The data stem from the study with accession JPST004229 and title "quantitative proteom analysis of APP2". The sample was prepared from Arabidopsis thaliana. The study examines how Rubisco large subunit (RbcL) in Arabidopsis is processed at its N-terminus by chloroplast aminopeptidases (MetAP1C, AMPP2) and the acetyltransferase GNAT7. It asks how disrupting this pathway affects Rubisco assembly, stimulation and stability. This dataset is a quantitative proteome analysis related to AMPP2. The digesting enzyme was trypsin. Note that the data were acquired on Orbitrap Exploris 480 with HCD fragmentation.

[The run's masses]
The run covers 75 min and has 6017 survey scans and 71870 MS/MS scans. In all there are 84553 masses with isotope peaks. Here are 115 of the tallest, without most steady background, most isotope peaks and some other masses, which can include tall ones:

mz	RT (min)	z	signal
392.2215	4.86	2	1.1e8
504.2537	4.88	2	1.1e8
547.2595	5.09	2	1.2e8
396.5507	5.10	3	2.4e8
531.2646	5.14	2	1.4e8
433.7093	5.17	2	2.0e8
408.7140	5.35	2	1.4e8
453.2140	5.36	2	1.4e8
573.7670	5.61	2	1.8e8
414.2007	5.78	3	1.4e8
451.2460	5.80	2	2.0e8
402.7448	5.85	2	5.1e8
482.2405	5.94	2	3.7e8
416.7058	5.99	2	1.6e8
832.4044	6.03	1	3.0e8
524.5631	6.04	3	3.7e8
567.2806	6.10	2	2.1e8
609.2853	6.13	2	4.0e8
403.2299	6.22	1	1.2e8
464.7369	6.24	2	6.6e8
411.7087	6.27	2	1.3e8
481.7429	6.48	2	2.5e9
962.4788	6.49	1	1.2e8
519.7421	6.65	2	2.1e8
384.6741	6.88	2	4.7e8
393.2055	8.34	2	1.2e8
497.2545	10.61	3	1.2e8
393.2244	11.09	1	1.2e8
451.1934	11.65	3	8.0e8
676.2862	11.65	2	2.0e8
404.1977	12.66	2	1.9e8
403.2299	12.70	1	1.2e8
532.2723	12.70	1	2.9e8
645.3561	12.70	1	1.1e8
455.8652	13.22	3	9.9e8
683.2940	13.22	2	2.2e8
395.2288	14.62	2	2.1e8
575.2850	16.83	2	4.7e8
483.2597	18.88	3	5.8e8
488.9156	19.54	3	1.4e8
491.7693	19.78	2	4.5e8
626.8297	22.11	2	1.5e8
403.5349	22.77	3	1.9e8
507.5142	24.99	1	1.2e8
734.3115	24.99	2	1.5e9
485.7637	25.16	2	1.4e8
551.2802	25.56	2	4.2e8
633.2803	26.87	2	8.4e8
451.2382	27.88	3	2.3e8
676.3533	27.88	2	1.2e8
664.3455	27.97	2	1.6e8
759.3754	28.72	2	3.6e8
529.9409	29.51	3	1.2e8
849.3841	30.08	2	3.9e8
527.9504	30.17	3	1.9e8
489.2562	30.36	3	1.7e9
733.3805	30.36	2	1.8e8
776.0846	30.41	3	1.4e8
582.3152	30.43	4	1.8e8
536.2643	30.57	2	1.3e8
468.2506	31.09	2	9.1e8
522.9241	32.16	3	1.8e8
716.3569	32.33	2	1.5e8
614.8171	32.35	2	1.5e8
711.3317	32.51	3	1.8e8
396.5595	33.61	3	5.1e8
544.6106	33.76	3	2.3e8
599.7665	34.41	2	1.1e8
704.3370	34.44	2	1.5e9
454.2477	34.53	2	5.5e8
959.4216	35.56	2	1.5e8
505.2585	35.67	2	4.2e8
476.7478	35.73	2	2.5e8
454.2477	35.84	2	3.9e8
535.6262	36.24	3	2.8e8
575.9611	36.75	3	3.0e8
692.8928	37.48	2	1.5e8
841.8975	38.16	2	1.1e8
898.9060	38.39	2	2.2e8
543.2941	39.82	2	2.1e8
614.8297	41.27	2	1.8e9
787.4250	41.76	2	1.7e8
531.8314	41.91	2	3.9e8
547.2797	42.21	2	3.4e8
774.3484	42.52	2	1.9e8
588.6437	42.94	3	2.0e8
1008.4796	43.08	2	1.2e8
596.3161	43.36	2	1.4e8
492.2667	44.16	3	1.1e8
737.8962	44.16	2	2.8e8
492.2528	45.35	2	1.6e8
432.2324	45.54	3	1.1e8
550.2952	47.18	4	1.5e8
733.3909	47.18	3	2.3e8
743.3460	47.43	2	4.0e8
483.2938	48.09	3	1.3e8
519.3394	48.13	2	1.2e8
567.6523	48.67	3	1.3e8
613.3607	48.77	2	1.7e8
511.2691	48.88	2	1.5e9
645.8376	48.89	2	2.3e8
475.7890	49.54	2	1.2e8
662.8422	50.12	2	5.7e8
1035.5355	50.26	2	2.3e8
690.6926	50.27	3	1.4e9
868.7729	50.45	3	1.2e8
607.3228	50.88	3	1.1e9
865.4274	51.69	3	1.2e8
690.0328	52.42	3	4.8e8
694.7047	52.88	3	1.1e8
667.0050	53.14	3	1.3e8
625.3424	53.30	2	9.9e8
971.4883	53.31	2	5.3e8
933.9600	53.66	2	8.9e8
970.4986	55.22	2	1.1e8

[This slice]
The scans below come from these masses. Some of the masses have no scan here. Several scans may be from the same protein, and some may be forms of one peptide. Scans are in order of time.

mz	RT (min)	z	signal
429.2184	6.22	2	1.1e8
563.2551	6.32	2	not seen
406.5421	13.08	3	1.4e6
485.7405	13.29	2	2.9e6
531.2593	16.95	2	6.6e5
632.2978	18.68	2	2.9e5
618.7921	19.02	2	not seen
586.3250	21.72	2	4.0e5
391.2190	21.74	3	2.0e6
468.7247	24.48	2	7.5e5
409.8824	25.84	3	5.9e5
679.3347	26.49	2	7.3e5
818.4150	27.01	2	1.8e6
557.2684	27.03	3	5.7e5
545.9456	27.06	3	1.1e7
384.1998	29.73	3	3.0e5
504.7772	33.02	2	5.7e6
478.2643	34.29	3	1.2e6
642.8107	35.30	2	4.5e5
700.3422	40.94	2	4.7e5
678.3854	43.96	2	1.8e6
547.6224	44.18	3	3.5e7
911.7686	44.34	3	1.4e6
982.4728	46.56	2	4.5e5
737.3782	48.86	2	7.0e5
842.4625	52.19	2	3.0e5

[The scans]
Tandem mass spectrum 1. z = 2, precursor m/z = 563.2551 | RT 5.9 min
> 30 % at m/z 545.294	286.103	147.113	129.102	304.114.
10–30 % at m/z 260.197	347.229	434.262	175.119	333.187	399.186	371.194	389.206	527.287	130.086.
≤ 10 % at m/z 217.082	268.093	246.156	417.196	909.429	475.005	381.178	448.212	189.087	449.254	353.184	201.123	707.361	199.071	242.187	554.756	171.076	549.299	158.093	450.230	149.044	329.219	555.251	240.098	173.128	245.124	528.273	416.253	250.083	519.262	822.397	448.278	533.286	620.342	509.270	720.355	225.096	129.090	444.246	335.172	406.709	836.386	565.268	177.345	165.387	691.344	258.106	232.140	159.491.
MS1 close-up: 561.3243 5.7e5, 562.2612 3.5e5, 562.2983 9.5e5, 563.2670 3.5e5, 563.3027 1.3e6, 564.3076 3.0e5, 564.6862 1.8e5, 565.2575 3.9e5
What each peak is: {"y1-NH3": 158.09, "y1": 175.12, "a2": 189.09, "b2-H2O": 199.07, "b2": 217.08, "y2-NH3": 245.12, "b3-H2O": 286.10, "b3": 304.11, "y4": 450.23, "y5": 549.30, "y6": 620.34, "y7": 707.36, "y8": 822.40, "y9": 909.43}
First choice: TDSDSAVTSSR
Assignment confidence: 99%
From: Uncharacterized protein (C24_LOCUS7997, A0A5S9WZ03)

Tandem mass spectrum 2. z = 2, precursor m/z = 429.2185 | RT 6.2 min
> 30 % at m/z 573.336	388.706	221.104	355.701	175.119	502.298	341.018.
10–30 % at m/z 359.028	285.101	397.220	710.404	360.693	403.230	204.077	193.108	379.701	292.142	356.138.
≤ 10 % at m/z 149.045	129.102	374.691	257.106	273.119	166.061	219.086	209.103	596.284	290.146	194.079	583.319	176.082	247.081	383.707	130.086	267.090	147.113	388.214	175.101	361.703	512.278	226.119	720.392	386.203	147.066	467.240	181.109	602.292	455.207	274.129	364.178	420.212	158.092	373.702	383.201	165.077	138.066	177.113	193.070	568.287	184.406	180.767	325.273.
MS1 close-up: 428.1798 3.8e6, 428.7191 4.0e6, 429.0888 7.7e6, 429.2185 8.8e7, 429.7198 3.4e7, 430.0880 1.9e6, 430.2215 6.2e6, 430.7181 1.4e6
What each peak is: {"y1-NH3": 158.09, "y1": 175.12, "b2-CH4SO": 221.10, "a2": 257.11, "b2-H2O": 267.09, "y2-NH3": 273.12, "b2": 285.10, "y2": 290.15, "y6 2+": 360.69, "y3-NH3": 386.20, "p-CH4SO 2+": 397.22, "y3": 403.23, "p-H2O 2+": 420.21, "b4": 455.21, "b5": 568.29, "y5": 573.34}
First choice: HM(ox)VALDR
Assignment confidence: 75%
Competing matches: HM(ox)AVLDR - 20%
From: Ubiquitin-like protease family profile domain-containing protein (AXX17_At4g06050, A0A178V1Z6), if the peptide is right

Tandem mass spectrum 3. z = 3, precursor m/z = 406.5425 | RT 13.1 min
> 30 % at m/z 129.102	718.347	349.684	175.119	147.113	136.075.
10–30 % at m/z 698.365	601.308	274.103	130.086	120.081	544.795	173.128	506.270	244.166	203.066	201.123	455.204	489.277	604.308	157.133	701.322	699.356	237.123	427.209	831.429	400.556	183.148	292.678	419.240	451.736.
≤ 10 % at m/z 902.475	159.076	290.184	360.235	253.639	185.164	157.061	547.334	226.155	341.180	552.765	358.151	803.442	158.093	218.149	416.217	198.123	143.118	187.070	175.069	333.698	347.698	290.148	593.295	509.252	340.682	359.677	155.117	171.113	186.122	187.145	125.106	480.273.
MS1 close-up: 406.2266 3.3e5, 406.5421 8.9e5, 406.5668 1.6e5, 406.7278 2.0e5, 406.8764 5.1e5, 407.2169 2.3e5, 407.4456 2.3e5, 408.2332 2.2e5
What each peak is: {"y1-NH3": 158.09, "a2": 173.13, "y1": 175.12, "b2": 201.12, "int(SDA)": 274.10, "y6 2+": 359.68, "y3": 360.24, "y7 2+": 416.22, "y8 2+": 451.74, "y4": 489.28, "y9 2+": 509.25, "y10 2+": 552.77, "y5": 604.31, "y6-NH3": 701.32, "y6": 718.35, "y7": 831.43, "y8": 902.48}
First choice: LSDAINDEGKR
Assignment confidence: 99%
From: Damage-control phosphatase ARMT1-like metal-binding domain-containing protein (At4g35360, A0A654FVS7)

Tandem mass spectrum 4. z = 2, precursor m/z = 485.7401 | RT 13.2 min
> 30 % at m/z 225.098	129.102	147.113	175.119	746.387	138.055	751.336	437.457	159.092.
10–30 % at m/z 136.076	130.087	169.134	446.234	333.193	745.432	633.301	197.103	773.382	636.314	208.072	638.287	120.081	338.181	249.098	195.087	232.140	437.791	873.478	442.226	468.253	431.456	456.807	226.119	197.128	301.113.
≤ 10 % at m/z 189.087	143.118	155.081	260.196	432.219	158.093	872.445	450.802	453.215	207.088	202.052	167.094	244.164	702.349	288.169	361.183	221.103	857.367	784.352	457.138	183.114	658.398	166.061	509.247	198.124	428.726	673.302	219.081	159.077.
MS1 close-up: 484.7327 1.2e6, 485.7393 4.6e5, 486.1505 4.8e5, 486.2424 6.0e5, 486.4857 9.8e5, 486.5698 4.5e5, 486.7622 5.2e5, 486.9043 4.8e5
What each peak is: {"y1-H2O": 129.10, "y1-NH3": 130.09, "y1": 147.11, "W immonium": 159.09, "a2": 197.10, "b2-H2O": 207.09, "b2": 225.10, "int(GNE)": 301.11, "y2": 333.19, "b3": 338.18, "y7 2+": 442.23, "b5": 509.25, "y5": 633.30, "b6": 638.29, "y6": 746.39}
First choice: SHLGNEWK
Assignment confidence: 99%
From: Small ribosomal subunit protein uS12y (RPS23B, P49201)

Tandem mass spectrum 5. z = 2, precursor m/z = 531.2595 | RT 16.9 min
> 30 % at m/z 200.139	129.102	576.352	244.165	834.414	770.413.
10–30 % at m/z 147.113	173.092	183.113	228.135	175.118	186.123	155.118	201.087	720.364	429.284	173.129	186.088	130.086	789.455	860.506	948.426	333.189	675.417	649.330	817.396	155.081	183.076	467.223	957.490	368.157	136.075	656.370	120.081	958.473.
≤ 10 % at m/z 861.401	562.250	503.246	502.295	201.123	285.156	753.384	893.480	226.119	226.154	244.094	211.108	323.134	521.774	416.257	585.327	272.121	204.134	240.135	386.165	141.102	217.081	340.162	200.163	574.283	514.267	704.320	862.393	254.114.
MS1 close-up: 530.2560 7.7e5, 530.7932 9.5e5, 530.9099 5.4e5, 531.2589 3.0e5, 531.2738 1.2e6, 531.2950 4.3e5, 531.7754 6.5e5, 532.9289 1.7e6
Relative to scan 3, the neutral mass is about 156.10 Da lighter. Recurring here: scan 3's b2. Moved by the same mass: scan 3's y3 to 204.13 (y2 here), y6 to 562.25 (y5 here).
What each peak is: {"y1-H2O": 129.10, "y1-NH3": 130.09, "y1": 147.11, "a2": 173.13, "b2-H2O": 183.11, "y2-H2O": 186.12, "b2": 201.12, "y2": 204.13, "y5": 562.25, "y8": 861.40, "y9": 948.43}
First choice: LSDAINDEGK
Assignment confidence: 90%
From: Damage-control phosphatase ARMT1-like metal-binding domain-containing protein (At4g35360, A0A654FVS7)

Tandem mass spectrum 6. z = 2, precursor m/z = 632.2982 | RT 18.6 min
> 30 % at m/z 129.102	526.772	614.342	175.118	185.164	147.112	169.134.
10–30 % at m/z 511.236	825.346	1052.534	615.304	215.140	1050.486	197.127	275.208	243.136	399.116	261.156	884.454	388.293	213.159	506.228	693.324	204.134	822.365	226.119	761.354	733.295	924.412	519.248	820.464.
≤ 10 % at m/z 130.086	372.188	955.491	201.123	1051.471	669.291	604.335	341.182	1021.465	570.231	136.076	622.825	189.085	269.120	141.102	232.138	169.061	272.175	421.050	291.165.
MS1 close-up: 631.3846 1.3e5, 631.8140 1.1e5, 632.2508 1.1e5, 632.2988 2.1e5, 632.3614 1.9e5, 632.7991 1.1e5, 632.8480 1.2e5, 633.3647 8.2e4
What each peak is: {"y1-H2O": 129.10, "y1-NH3": 130.09, "y1": 147.11, "y2": 204.13, "a2": 215.14, "b2": 243.14, "y3": 291.17, "y10 2+": 511.24, "y8": 825.35, "y9": 924.41, "y10": 1021.47}
First choice: EIPVASM(ox)DNSGK
Assignment confidence: 99%
From: Coatomer subunit beta'-1 (At1g79990, Q9CAA0)

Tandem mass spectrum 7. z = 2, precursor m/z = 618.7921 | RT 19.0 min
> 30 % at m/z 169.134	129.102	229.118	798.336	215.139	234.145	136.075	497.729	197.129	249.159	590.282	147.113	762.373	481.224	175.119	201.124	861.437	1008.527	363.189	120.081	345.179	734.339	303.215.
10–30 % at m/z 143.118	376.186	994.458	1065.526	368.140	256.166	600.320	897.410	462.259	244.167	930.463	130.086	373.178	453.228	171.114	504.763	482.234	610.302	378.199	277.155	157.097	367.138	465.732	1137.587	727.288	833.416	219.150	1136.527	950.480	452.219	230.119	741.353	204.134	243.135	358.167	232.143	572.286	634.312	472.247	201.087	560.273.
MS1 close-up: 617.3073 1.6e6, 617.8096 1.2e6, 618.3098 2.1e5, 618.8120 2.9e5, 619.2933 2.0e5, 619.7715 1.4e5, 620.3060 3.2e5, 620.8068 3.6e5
What each peak is: {"y1-H2O": 129.10, "y1-NH3": 130.09, "y1": 147.11, "y2": 204.13, "a2": 215.14, "b2": 243.14, "y4": 378.20, "y10-CH4SO 2+": 465.73, "y10 2+": 497.73, "y7": 727.29, "y8-CH4SO": 734.34, "y8": 798.34, "y9": 897.41, "y10-CH4SO": 930.46, "y10": 994.46}
First choice: EIPVASM(ox)DSSGK
Assignment confidence: 99%
From: Coatomer subunit beta'-3 (At3g15980, Q8L828)

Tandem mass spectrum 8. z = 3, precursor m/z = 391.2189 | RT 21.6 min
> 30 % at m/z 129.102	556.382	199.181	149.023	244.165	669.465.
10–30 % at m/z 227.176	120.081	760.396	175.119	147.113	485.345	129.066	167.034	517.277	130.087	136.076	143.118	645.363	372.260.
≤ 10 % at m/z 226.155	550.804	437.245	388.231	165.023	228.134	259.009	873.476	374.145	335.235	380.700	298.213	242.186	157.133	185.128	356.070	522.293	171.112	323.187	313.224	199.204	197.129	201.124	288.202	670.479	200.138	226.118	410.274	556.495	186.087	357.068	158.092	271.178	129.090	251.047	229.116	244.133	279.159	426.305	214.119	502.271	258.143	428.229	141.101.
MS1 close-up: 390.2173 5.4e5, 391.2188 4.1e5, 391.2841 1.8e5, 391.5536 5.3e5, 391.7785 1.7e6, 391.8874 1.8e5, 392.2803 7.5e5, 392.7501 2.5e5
What each peak is: {"b2": 129.07, "a3": 158.09, "y1": 175.12, "b3": 186.09, "y6 2+": 323.19, "y7 2+": 380.70, "y4": 388.23, "y8 2+": 437.25, "y5": 517.28, "y10 2+": 522.29, "y11 2+": 550.80, "y6": 645.36, "y7": 760.40, "y8": 873.48}
First choice: AGGLLDKEGGVR
Assignment confidence: 99%
From: Uncharacterized protein At5g02240 (At5g02240, Q94EG6)

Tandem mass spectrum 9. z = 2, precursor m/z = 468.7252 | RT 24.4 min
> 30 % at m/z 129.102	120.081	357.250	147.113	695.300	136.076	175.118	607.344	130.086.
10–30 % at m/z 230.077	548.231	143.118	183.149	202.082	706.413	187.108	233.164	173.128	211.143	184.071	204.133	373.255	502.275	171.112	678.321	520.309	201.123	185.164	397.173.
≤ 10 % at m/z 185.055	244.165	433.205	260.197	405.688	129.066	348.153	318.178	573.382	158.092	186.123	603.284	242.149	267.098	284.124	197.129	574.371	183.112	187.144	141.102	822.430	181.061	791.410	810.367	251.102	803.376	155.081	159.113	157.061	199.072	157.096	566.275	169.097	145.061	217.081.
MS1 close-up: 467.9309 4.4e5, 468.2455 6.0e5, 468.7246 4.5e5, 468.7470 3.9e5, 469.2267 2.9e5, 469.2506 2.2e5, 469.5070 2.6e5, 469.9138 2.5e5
What each peak is: {"F immonium": 120.08, "b2": 129.07, "y1-H2O": 129.10, "y1-NH3": 130.09, "y1": 147.11, "y2-H2O": 186.12, "y2-NH3": 187.11, "y2": 204.13, "b3": 242.15, "y3": 318.18, "y6 2+": 348.15, "y4": 433.21, "y5": 548.23, "y6": 695.30}
First choice: AGLFDDNGK
Assignment confidence: 99%
From: FGGY carbohydrate kinase domain-containing protein (C24_LOCUS19723, A0A5S9XZF4)
Further peaks fit a co-eluting peptide: NDVSYPIK (2+), giving b2 230.08, y2 260.20, y3 357.25, y4 520.31, y5 607.34, y6 706.41

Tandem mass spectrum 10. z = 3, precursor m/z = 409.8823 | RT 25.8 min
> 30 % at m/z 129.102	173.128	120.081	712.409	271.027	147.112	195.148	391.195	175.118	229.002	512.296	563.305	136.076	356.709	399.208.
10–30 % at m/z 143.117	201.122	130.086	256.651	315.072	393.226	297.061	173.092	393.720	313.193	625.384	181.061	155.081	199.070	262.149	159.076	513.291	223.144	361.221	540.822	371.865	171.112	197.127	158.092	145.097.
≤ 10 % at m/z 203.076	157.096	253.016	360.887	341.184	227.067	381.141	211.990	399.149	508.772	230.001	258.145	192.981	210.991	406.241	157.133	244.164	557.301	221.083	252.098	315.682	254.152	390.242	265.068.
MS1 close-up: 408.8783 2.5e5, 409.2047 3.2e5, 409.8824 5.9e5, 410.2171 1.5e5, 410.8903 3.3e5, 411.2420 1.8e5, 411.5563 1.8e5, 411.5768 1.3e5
What each peak is: {"y1-NH3": 158.09, "y1": 175.12, "b2-H2O": 227.07, "y4 2+": 256.65, "y2": 262.15, "y5 2+": 313.19, "y6 2+": 356.71, "b4-H2O": 399.15, "y3": 399.21, "y7 2+": 406.24, "y4": 512.30, "y5": 625.38, "y6": 712.41}
First choice: EDATVSIIHSR
Assignment confidence: 99%
From: Bifunctional protein FolD 4, chloroplastic (FOLD4, O65271) (or a close relative)

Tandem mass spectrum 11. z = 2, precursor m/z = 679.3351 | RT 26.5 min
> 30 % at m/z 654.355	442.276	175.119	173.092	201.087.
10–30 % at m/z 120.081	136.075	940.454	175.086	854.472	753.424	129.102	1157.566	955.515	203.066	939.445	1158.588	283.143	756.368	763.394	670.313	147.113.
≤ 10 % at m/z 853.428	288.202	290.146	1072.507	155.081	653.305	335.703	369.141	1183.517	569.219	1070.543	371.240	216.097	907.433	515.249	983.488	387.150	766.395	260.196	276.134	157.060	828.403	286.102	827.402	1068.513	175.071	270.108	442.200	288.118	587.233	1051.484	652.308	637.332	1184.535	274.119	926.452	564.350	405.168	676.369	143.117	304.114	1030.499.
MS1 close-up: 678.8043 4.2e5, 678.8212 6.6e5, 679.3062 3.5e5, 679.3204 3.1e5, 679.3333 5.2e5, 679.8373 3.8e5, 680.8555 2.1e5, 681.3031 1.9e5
What each peak is: {"a2": 173.09, "int(SD-CO)": 175.07, "y1": 175.12, "b2": 201.09, "int(SD)": 203.07, "b3-H2O": 270.11, "int(SDT-H2O)": 286.10, "b3": 288.12, "int(SDT)": 304.11, "y3": 371.24, "y4": 442.28, "b6-H2O": 587.23, "y6-NH3": 637.33, "y6": 654.36, "y7": 753.42, "y8": 854.47, "y9": 955.52, "y10": 1070.54, "y11": 1157.57}
First choice: AESDTTVPDAPVR
Assignment confidence: 99%
From: Damage-control phosphatase ARMT1-like metal-binding domain-containing protein (At4g35360, A0A654FVS7)

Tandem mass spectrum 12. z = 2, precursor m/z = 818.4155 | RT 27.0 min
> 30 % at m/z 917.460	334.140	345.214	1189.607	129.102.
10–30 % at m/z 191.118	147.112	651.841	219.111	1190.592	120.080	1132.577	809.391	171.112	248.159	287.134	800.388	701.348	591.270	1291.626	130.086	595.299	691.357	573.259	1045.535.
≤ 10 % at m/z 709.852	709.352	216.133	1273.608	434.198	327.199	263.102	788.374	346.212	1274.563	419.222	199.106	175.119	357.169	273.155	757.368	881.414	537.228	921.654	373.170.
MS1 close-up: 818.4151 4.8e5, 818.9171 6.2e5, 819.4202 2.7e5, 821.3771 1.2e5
What each peak is: {"F immonium": 120.08, "y1-H2O": 129.10, "y1-NH3": 130.09, "y1": 147.11, "int(LG)": 171.11, "a2": 191.12, "int(TP)": 199.11, "int(SK)": 216.13, "b2": 219.11, "y2": 248.16, "int(FD)": 263.10, "int(GSK)": 273.16, "y3-H2O": 327.20, "b3": 334.14, "y3": 345.21, "int(DLGS)": 373.17, "b6-H2O": 573.26, "b6": 591.27, "y12 2+": 595.30, "y13 2+": 651.84, "y7": 691.36, "b7-H2O": 701.35, "y14 2+": 709.35, "y14 2+ M+1": 709.85, "p-H2O 2+": 809.39, "y9": 917.46, "y10": 1045.54, "y11": 1132.58, "y12": 1189.61, "b12": 1190.59, "b13-H2O": 1273.61, "b13-NH3": 1274.56, "b13": 1291.63}
First choice: AFDLGSKPEGTSTPTK
Assignment confidence: 99%
From: Uncharacterized protein At5g02240 (At5g02240, Q94EG6)

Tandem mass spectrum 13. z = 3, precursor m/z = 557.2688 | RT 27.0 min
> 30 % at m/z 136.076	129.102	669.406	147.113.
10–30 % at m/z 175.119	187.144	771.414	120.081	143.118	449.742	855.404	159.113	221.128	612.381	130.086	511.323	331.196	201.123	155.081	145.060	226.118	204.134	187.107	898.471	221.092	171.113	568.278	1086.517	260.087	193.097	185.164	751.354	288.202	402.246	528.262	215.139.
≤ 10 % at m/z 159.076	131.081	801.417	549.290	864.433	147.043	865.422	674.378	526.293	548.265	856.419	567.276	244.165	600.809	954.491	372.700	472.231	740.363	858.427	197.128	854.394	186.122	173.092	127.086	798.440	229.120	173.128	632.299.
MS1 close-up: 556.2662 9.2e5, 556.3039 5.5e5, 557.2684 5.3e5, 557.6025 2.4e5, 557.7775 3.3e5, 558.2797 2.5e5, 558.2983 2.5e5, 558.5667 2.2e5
What each peak is: {"y1-H2O": 129.10, "y1-NH3": 130.09, "Y immonium": 136.08, "y1": 147.11, "a2": 193.10, "b2": 221.09, "y10 2+": 632.30}
First choice: YGSVIDIEM(diox)SMHKK
Assignment confidence: 25%
Competing matches: YGSVIDIEMSM(diox)HKK - 15%
From: hypothetical protein (AN1_LOCUS17500, A0A654FMW9), if the peptide is right

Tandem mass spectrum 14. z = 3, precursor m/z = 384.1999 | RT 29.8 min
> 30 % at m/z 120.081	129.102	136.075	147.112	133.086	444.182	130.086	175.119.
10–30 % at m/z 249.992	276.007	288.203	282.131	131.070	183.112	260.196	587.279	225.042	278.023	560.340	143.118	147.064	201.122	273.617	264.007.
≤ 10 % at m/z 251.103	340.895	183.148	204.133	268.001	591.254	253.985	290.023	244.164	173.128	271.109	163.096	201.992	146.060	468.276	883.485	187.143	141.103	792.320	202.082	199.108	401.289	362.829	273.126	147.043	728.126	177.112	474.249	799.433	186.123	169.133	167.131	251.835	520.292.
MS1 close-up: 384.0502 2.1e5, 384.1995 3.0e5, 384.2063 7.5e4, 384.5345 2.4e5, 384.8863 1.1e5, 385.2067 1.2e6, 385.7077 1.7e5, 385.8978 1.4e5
What each peak is: {"F immonium": 120.08, "y1-H2O": 129.10, "y1-NH3": 130.09, "y1": 147.11, "y2": 260.20, "b4": 444.18, "y5": 560.34, "b5": 591.25, "b7": 792.32}
First choice: GRDDFSNVLK
Assignment confidence: 99%
From: AIG2-like protein B (AIG2LB, Q9FIX1)

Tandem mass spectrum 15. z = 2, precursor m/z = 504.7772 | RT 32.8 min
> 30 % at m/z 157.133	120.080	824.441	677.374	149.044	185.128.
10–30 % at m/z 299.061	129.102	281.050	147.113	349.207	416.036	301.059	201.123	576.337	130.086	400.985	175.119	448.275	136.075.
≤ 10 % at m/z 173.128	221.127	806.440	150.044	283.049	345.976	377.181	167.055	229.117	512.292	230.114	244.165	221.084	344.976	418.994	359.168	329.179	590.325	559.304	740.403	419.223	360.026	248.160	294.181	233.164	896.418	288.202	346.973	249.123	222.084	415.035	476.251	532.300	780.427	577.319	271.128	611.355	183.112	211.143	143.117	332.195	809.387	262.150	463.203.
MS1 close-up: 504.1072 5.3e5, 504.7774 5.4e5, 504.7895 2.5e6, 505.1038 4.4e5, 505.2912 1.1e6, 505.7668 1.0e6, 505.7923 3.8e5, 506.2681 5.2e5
What each peak is: {"F immonium": 120.08, "a2": 157.13, "y1": 175.12, "b2": 185.13, "y2": 262.15, "int(QVT)": 329.18, "b3": 332.20, "b4": 419.22, "int(LFSQ)": 476.25, "y5": 590.33}
First choice: ALFSQVTSR
Assignment confidence: 95%
From: Uncharacterized protein At5g02240 (At5g02240, Q94EG6)

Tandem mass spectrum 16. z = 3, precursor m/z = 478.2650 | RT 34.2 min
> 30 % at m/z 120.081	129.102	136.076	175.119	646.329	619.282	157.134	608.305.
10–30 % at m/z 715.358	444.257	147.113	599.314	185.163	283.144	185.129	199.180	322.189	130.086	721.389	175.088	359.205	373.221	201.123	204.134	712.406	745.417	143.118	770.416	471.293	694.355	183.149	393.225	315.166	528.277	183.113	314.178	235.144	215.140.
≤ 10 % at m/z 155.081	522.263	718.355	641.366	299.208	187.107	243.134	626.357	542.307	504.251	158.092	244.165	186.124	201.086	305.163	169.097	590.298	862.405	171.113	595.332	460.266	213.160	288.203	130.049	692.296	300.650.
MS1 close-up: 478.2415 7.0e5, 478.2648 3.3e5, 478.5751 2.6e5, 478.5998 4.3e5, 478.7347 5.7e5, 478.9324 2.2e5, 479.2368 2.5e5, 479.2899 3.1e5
What each peak is: {"b2-H2O 2+": 120.08, "y1-H2O": 129.10, "y1-NH3": 130.09, "y1": 147.11, "y2-H2O": 186.12, "y2-NH3": 187.11, "y2": 204.13, "y3-NH3": 315.17, "y8-H2O 2+": 444.26, "b5": 528.28, "y5-H2O": 590.30, "b6": 599.31, "y5": 608.31, "b7": 712.41, "y6": 721.39}
First choice: KQAEAALIEFQGK
Assignment confidence: 99%
From: hypothetical protein (AN1_LOCUS17500, A0A654FMW9)

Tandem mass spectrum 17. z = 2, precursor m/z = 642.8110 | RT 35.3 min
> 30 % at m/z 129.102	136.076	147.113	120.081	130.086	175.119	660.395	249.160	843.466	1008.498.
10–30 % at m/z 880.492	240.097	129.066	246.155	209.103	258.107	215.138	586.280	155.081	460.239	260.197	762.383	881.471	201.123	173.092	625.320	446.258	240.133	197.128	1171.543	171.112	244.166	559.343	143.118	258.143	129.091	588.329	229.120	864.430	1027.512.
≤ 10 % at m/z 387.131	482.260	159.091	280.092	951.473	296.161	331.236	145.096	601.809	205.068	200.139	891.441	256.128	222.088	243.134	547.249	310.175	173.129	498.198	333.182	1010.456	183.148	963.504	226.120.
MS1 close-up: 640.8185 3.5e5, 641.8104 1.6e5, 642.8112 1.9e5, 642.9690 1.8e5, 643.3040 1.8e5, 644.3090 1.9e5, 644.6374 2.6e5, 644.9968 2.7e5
What each peak is: {"y1-H2O": 129.10, "y1-NH3": 130.09, "Y immonium": 136.08, "y1": 147.11, "b2-H2O": 240.10, "b2": 258.11, "y2": 260.20, "y3": 331.24, "b3-H2O": 387.13, "y4": 446.26, "y5": 559.34, "y6": 660.40, "y8": 880.49, "y9": 1027.51}
First choice: EQM(ox)GYTIDALK
Assignment confidence: 99%
From: Probable mitochondrial-processing peptidase subunit alpha-2, chloroplastic/mitochondrial (MPPalpha2, O04308)

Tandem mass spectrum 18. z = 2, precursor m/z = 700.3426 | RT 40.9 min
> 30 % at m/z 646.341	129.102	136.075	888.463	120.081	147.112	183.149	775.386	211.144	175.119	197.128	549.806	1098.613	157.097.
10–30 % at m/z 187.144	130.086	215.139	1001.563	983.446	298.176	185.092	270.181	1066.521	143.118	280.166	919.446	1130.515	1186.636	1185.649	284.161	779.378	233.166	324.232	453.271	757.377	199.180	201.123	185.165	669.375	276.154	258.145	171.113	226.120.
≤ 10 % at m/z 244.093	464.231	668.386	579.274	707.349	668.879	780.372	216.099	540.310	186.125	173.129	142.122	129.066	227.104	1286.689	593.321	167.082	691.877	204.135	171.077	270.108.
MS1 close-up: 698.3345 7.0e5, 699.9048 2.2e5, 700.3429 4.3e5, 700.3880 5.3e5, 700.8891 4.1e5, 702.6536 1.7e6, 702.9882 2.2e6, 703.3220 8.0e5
What each peak is: {"F immonium": 120.08, "a2": 129.10, "y1-NH3": 130.09, "y1": 147.11, "b2": 157.10, "y2-H2O": 258.15, "b3": 270.18, "y2": 276.15, "y4": 464.23, "y7": 779.38, "y9": 983.45, "y10": 1130.52}
First choice: GVIFGM(ox)SLDTSEK
Assignment confidence: 99%
From: FGGY carbohydrate kinase domain-containing protein (C24_LOCUS19723, A0A5S9XZF4)
Further peaks fit a co-eluting peptide: ITSPLLEPSSVEK (2+), giving b2 215.14, y6 646.34, y7 775.39, y8 888.46, y12 1286.69

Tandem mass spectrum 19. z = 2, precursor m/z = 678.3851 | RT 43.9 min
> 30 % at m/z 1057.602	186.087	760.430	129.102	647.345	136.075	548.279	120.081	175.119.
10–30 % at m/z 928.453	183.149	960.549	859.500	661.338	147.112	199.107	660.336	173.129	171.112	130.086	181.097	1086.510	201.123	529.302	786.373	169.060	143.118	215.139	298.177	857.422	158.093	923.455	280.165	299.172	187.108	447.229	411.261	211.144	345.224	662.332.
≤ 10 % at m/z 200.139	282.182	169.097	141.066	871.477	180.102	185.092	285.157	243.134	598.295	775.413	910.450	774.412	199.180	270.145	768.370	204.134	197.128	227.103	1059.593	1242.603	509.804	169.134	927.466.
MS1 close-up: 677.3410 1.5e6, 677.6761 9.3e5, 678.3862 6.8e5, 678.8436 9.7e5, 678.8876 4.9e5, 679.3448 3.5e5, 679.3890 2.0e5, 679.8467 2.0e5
What each peak is: {"a2": 158.09, "b2-NH3": 169.06, "int(PT-CO)": 171.11, "int(TV-CO)": 173.13, "y1": 175.12, "int(PT-H2O)": 181.10, "int(LP-CO)": 183.15, "b2": 186.09, "int(PT)": 199.11, "int(TV)": 201.12, "int(LP)": 211.14, "int(PTV-H2O)": 280.17, "int(PTV)": 298.18, "b3": 299.17, "int(LPTV)": 411.26, "y5": 447.23, "y11 2+": 529.30, "y6": 548.28, "y7": 647.35, "y8": 760.43, "y9": 859.50, "y10": 960.55, "y11": 1057.60}
First choice: ANLPTVLVTGASGR
Assignment confidence: 99%
From: Uncharacterized protein At5g02240 (At5g02240, Q94EG6)

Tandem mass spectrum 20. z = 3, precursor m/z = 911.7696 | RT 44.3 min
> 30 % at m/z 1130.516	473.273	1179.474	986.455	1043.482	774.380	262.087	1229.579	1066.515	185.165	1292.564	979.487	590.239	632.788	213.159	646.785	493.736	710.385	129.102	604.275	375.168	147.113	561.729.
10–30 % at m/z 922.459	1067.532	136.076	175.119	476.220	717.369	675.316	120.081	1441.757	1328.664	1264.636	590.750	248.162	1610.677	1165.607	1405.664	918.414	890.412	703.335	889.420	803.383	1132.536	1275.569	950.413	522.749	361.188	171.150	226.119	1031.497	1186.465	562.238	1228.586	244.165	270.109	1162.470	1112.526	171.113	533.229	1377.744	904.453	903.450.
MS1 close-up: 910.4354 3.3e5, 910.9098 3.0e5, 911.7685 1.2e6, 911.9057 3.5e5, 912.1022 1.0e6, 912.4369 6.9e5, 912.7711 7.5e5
What each peak is: {"y1-H2O": 129.10, "y1": 147.11, "int(GI)": 171.11, "int(LV-CO)": 185.17, "int(LV)": 213.16, "int(PQ)": 226.12, "y2": 248.16, "int(GPD)": 270.11, "y4": 473.27, "y9 2+": 493.74, "y7-CH4SO": 710.39, "y6": 717.37, "y7": 774.38, "y8": 889.42, "y9-CH4SO": 922.46, "b9": 950.41, "y10-CH4SO": 979.49, "y9": 986.46, "y10": 1043.48, "y11-CH4SO": 1066.52, "y11": 1130.52, "b12-NH3": 1162.47, "b12": 1179.47, "y12": 1229.58, "b13": 1292.56, "y13": 1328.66, "y14-CH4SO": 1377.74, "b14": 1405.66, "y14": 1441.76}
First choice: NMITGAAQM(diox)DGGILVVSGPDGPM(ox)PQTK
Assignment confidence: 50%
Competing matches: NM(diox)ITGAAQMDGGILVVSGPDGPM(ox)PQTK - 35%
From: Elongation factor Tu, mitochondrial (TUFA, Q9ZT91)

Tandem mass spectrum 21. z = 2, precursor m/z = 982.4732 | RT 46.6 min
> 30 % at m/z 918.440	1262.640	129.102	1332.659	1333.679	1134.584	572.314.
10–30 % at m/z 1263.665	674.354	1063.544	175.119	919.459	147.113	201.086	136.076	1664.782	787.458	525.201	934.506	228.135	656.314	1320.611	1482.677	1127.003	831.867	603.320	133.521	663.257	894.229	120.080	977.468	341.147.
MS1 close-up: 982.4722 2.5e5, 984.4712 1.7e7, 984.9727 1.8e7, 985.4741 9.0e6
What each peak is: {"F immonium": 120.08, "y1": 175.12, "b2": 201.09, "y5": 603.32, "y6": 674.35, "y8": 934.51, "y9": 1063.54, "y10": 1134.58, "y12": 1262.64, "y13": 1333.68, "y16": 1664.78}
First choice: EAVDDTAGAAEFIASNNLR
Assignment confidence: 99%
From: Arogenate dehydratase/prephenate dehydratase 6, chloroplastic (ADT6, Q9SGD6)

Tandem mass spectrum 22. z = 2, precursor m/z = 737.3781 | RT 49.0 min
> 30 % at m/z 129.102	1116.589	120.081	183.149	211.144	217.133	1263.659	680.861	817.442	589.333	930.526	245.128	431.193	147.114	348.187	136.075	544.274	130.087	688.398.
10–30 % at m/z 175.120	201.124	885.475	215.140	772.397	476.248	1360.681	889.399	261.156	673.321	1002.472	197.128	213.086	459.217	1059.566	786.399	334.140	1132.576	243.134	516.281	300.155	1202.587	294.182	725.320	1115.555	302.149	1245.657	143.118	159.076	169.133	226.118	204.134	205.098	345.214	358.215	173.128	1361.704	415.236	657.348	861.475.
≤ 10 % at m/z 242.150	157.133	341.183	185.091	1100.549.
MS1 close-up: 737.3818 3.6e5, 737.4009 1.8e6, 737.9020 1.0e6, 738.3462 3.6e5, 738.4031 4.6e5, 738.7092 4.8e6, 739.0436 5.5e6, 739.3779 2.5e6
What each peak is: {"F immonium": 120.08, "y1-H2O": 129.10, "y1-NH3": 130.09, "Y immonium": 136.08, "y1": 147.11, "b2": 159.08, "y2": 294.18, "b4-H2O": 341.18, "y7": 889.40, "y8": 1002.47, "y9": 1115.56, "y10": 1202.59}
First choice: TGISLIYDTTDFK
Assignment confidence: 99%
From: Acid beta-fructofuranosidase 3, vacuolar (BFRUCT3, Q43348)
Further peaks fit a co-eluting peptide: LPFGEIEVLQSNK (2+), giving b2 211.14, y2 261.16, y3 348.19, b4 415.24, y4 476.25, b5 544.27, y5 589.33, y6 688.40, b7 786.40, y7 817.44, b8 885.48, y8 930.53, y9 1059.57, y10 1116.59, y11 1263.66

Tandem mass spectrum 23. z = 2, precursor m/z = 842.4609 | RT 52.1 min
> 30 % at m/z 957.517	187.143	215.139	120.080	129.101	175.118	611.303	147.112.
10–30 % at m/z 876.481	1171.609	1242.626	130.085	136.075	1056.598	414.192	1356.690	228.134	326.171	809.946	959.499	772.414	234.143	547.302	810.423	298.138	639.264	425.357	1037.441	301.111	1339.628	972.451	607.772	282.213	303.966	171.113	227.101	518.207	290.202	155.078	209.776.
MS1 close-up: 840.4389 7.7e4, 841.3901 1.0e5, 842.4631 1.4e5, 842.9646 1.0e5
What each peak is: {"y1-H2O": 129.10, "y1-NH3": 130.09, "y1": 147.11, "a2": 187.14, "b2": 215.14, "int(PE)": 227.10, "int(LN)": 228.13, "y2": 234.14, "int(PEA)": 298.14, "int(NAD)": 301.11, "int(VPE)": 326.17, "y5": 547.30, "b6-NH3": 611.30, "y9": 957.52, "y10": 1056.60, "y11": 1171.61, "y12": 1242.63, "y13": 1356.69}
First choice: TILNADVPEAIEAISK
Assignment confidence: 99%
From: Cell wall / vacuolar inhibitor of fructosidase 1 (C/VIF1, F4HWQ8)

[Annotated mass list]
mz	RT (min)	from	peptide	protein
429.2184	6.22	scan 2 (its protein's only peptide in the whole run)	HM(ox)VALDR (uncertain)	Ubiquitin-like protease family profile domain-containing protein (A0A178V1Z6), if the peptide is right (rests on one peptide)
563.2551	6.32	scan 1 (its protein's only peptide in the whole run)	TDSDSAVTSSR	Uncharacterized protein (A0A5S9WZ03) (rests on one peptide)
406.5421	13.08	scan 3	LSDAINDEGKR	Damage-control phosphatase ARMT1-like metal-binding domain-containing protein (A0A654FVS7)
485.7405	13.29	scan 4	SHLGNEWK	RPS23B
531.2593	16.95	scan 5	LSDAINDEGK	Damage-control phosphatase ARMT1-like metal-binding domain-containing protein (A0A654FVS7)
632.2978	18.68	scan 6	EIPVASM(ox)DNSGK	At1g79990
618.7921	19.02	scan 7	EIPVASM(ox)DSSGK	At3g15980
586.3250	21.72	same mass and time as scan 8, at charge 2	AGGLLDKEGGVR	At5g02240
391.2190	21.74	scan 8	AGGLLDKEGGVR	At5g02240
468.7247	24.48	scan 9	AGLFDDNGK	FGGY carbohydrate kinase domain-containing protein (A0A5S9XZF4)
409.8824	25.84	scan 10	EDATVSIIHSR	FOLD4 (or a close relative)
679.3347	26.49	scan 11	AESDTTVPDAPVR	Damage-control phosphatase ARMT1-like metal-binding domain-containing protein (A0A654FVS7)
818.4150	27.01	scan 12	AFDLGSKPEGTSTPTK	At5g02240
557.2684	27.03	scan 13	YGSVIDIEM(diox)SMHKK (only a guess)	hypothetical protein (A0A654FMW9), if the peptide is right
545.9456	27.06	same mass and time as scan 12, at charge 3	AFDLGSKPEGTSTPTK	At5g02240
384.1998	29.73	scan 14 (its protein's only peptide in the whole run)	GRDDFSNVLK	AIG2LB (rests on one peptide)
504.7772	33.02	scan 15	ALFSQVTSR	At5g02240
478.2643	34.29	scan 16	KQAEAALIEFQGK	hypothetical protein (A0A654FMW9)
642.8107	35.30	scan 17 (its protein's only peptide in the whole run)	EQM(ox)GYTIDALK	MPPalpha2 (rests on one peptide)
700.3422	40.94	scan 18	GVIFGM(ox)SLDTSEK	FGGY carbohydrate kinase domain-containing protein (A0A5S9XZF4)
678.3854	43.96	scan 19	ANLPTVLVTGASGR	At5g02240
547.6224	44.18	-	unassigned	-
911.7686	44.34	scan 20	NMITGAAQM(diox)DGGILVVSGPDGPM(ox)PQTK (site uncertain)	TUFA
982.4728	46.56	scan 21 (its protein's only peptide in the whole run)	EAVDDTAGAAEFIASNNLR	ADT6 (rests on one peptide)
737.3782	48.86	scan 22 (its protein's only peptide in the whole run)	TGISLIYDTTDFK	BFRUCT3 (rests on one peptide)
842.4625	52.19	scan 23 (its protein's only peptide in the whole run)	TILNADVPEAIEAISK	C/VIF1 (rests on one peptide)

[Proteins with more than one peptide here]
- Scans 3, 5 and 11: 3 peptides of Damage-control phosphatase ARMT1-like metal-binding domain-containing protein (At4g35360, A0A654FVS7). These scans cover residues 60-72 and 141-151 of its 367 residues.
- Scans 8, 12, 15 and 19: 4 peptides of Uncharacterized protein At5g02240 (At5g02240, Q94EG6). These scans cover residues 2-15, 174-185, 225-240 and 244-252 of its 253 residues.
- Scans 9 and 18: 2 peptides of FGGY carbohydrate kinase domain-containing protein (C24_LOCUS19723, A0A5S9XZF4). These scans cover residues 27-35 and 430-442 of its 579 residues.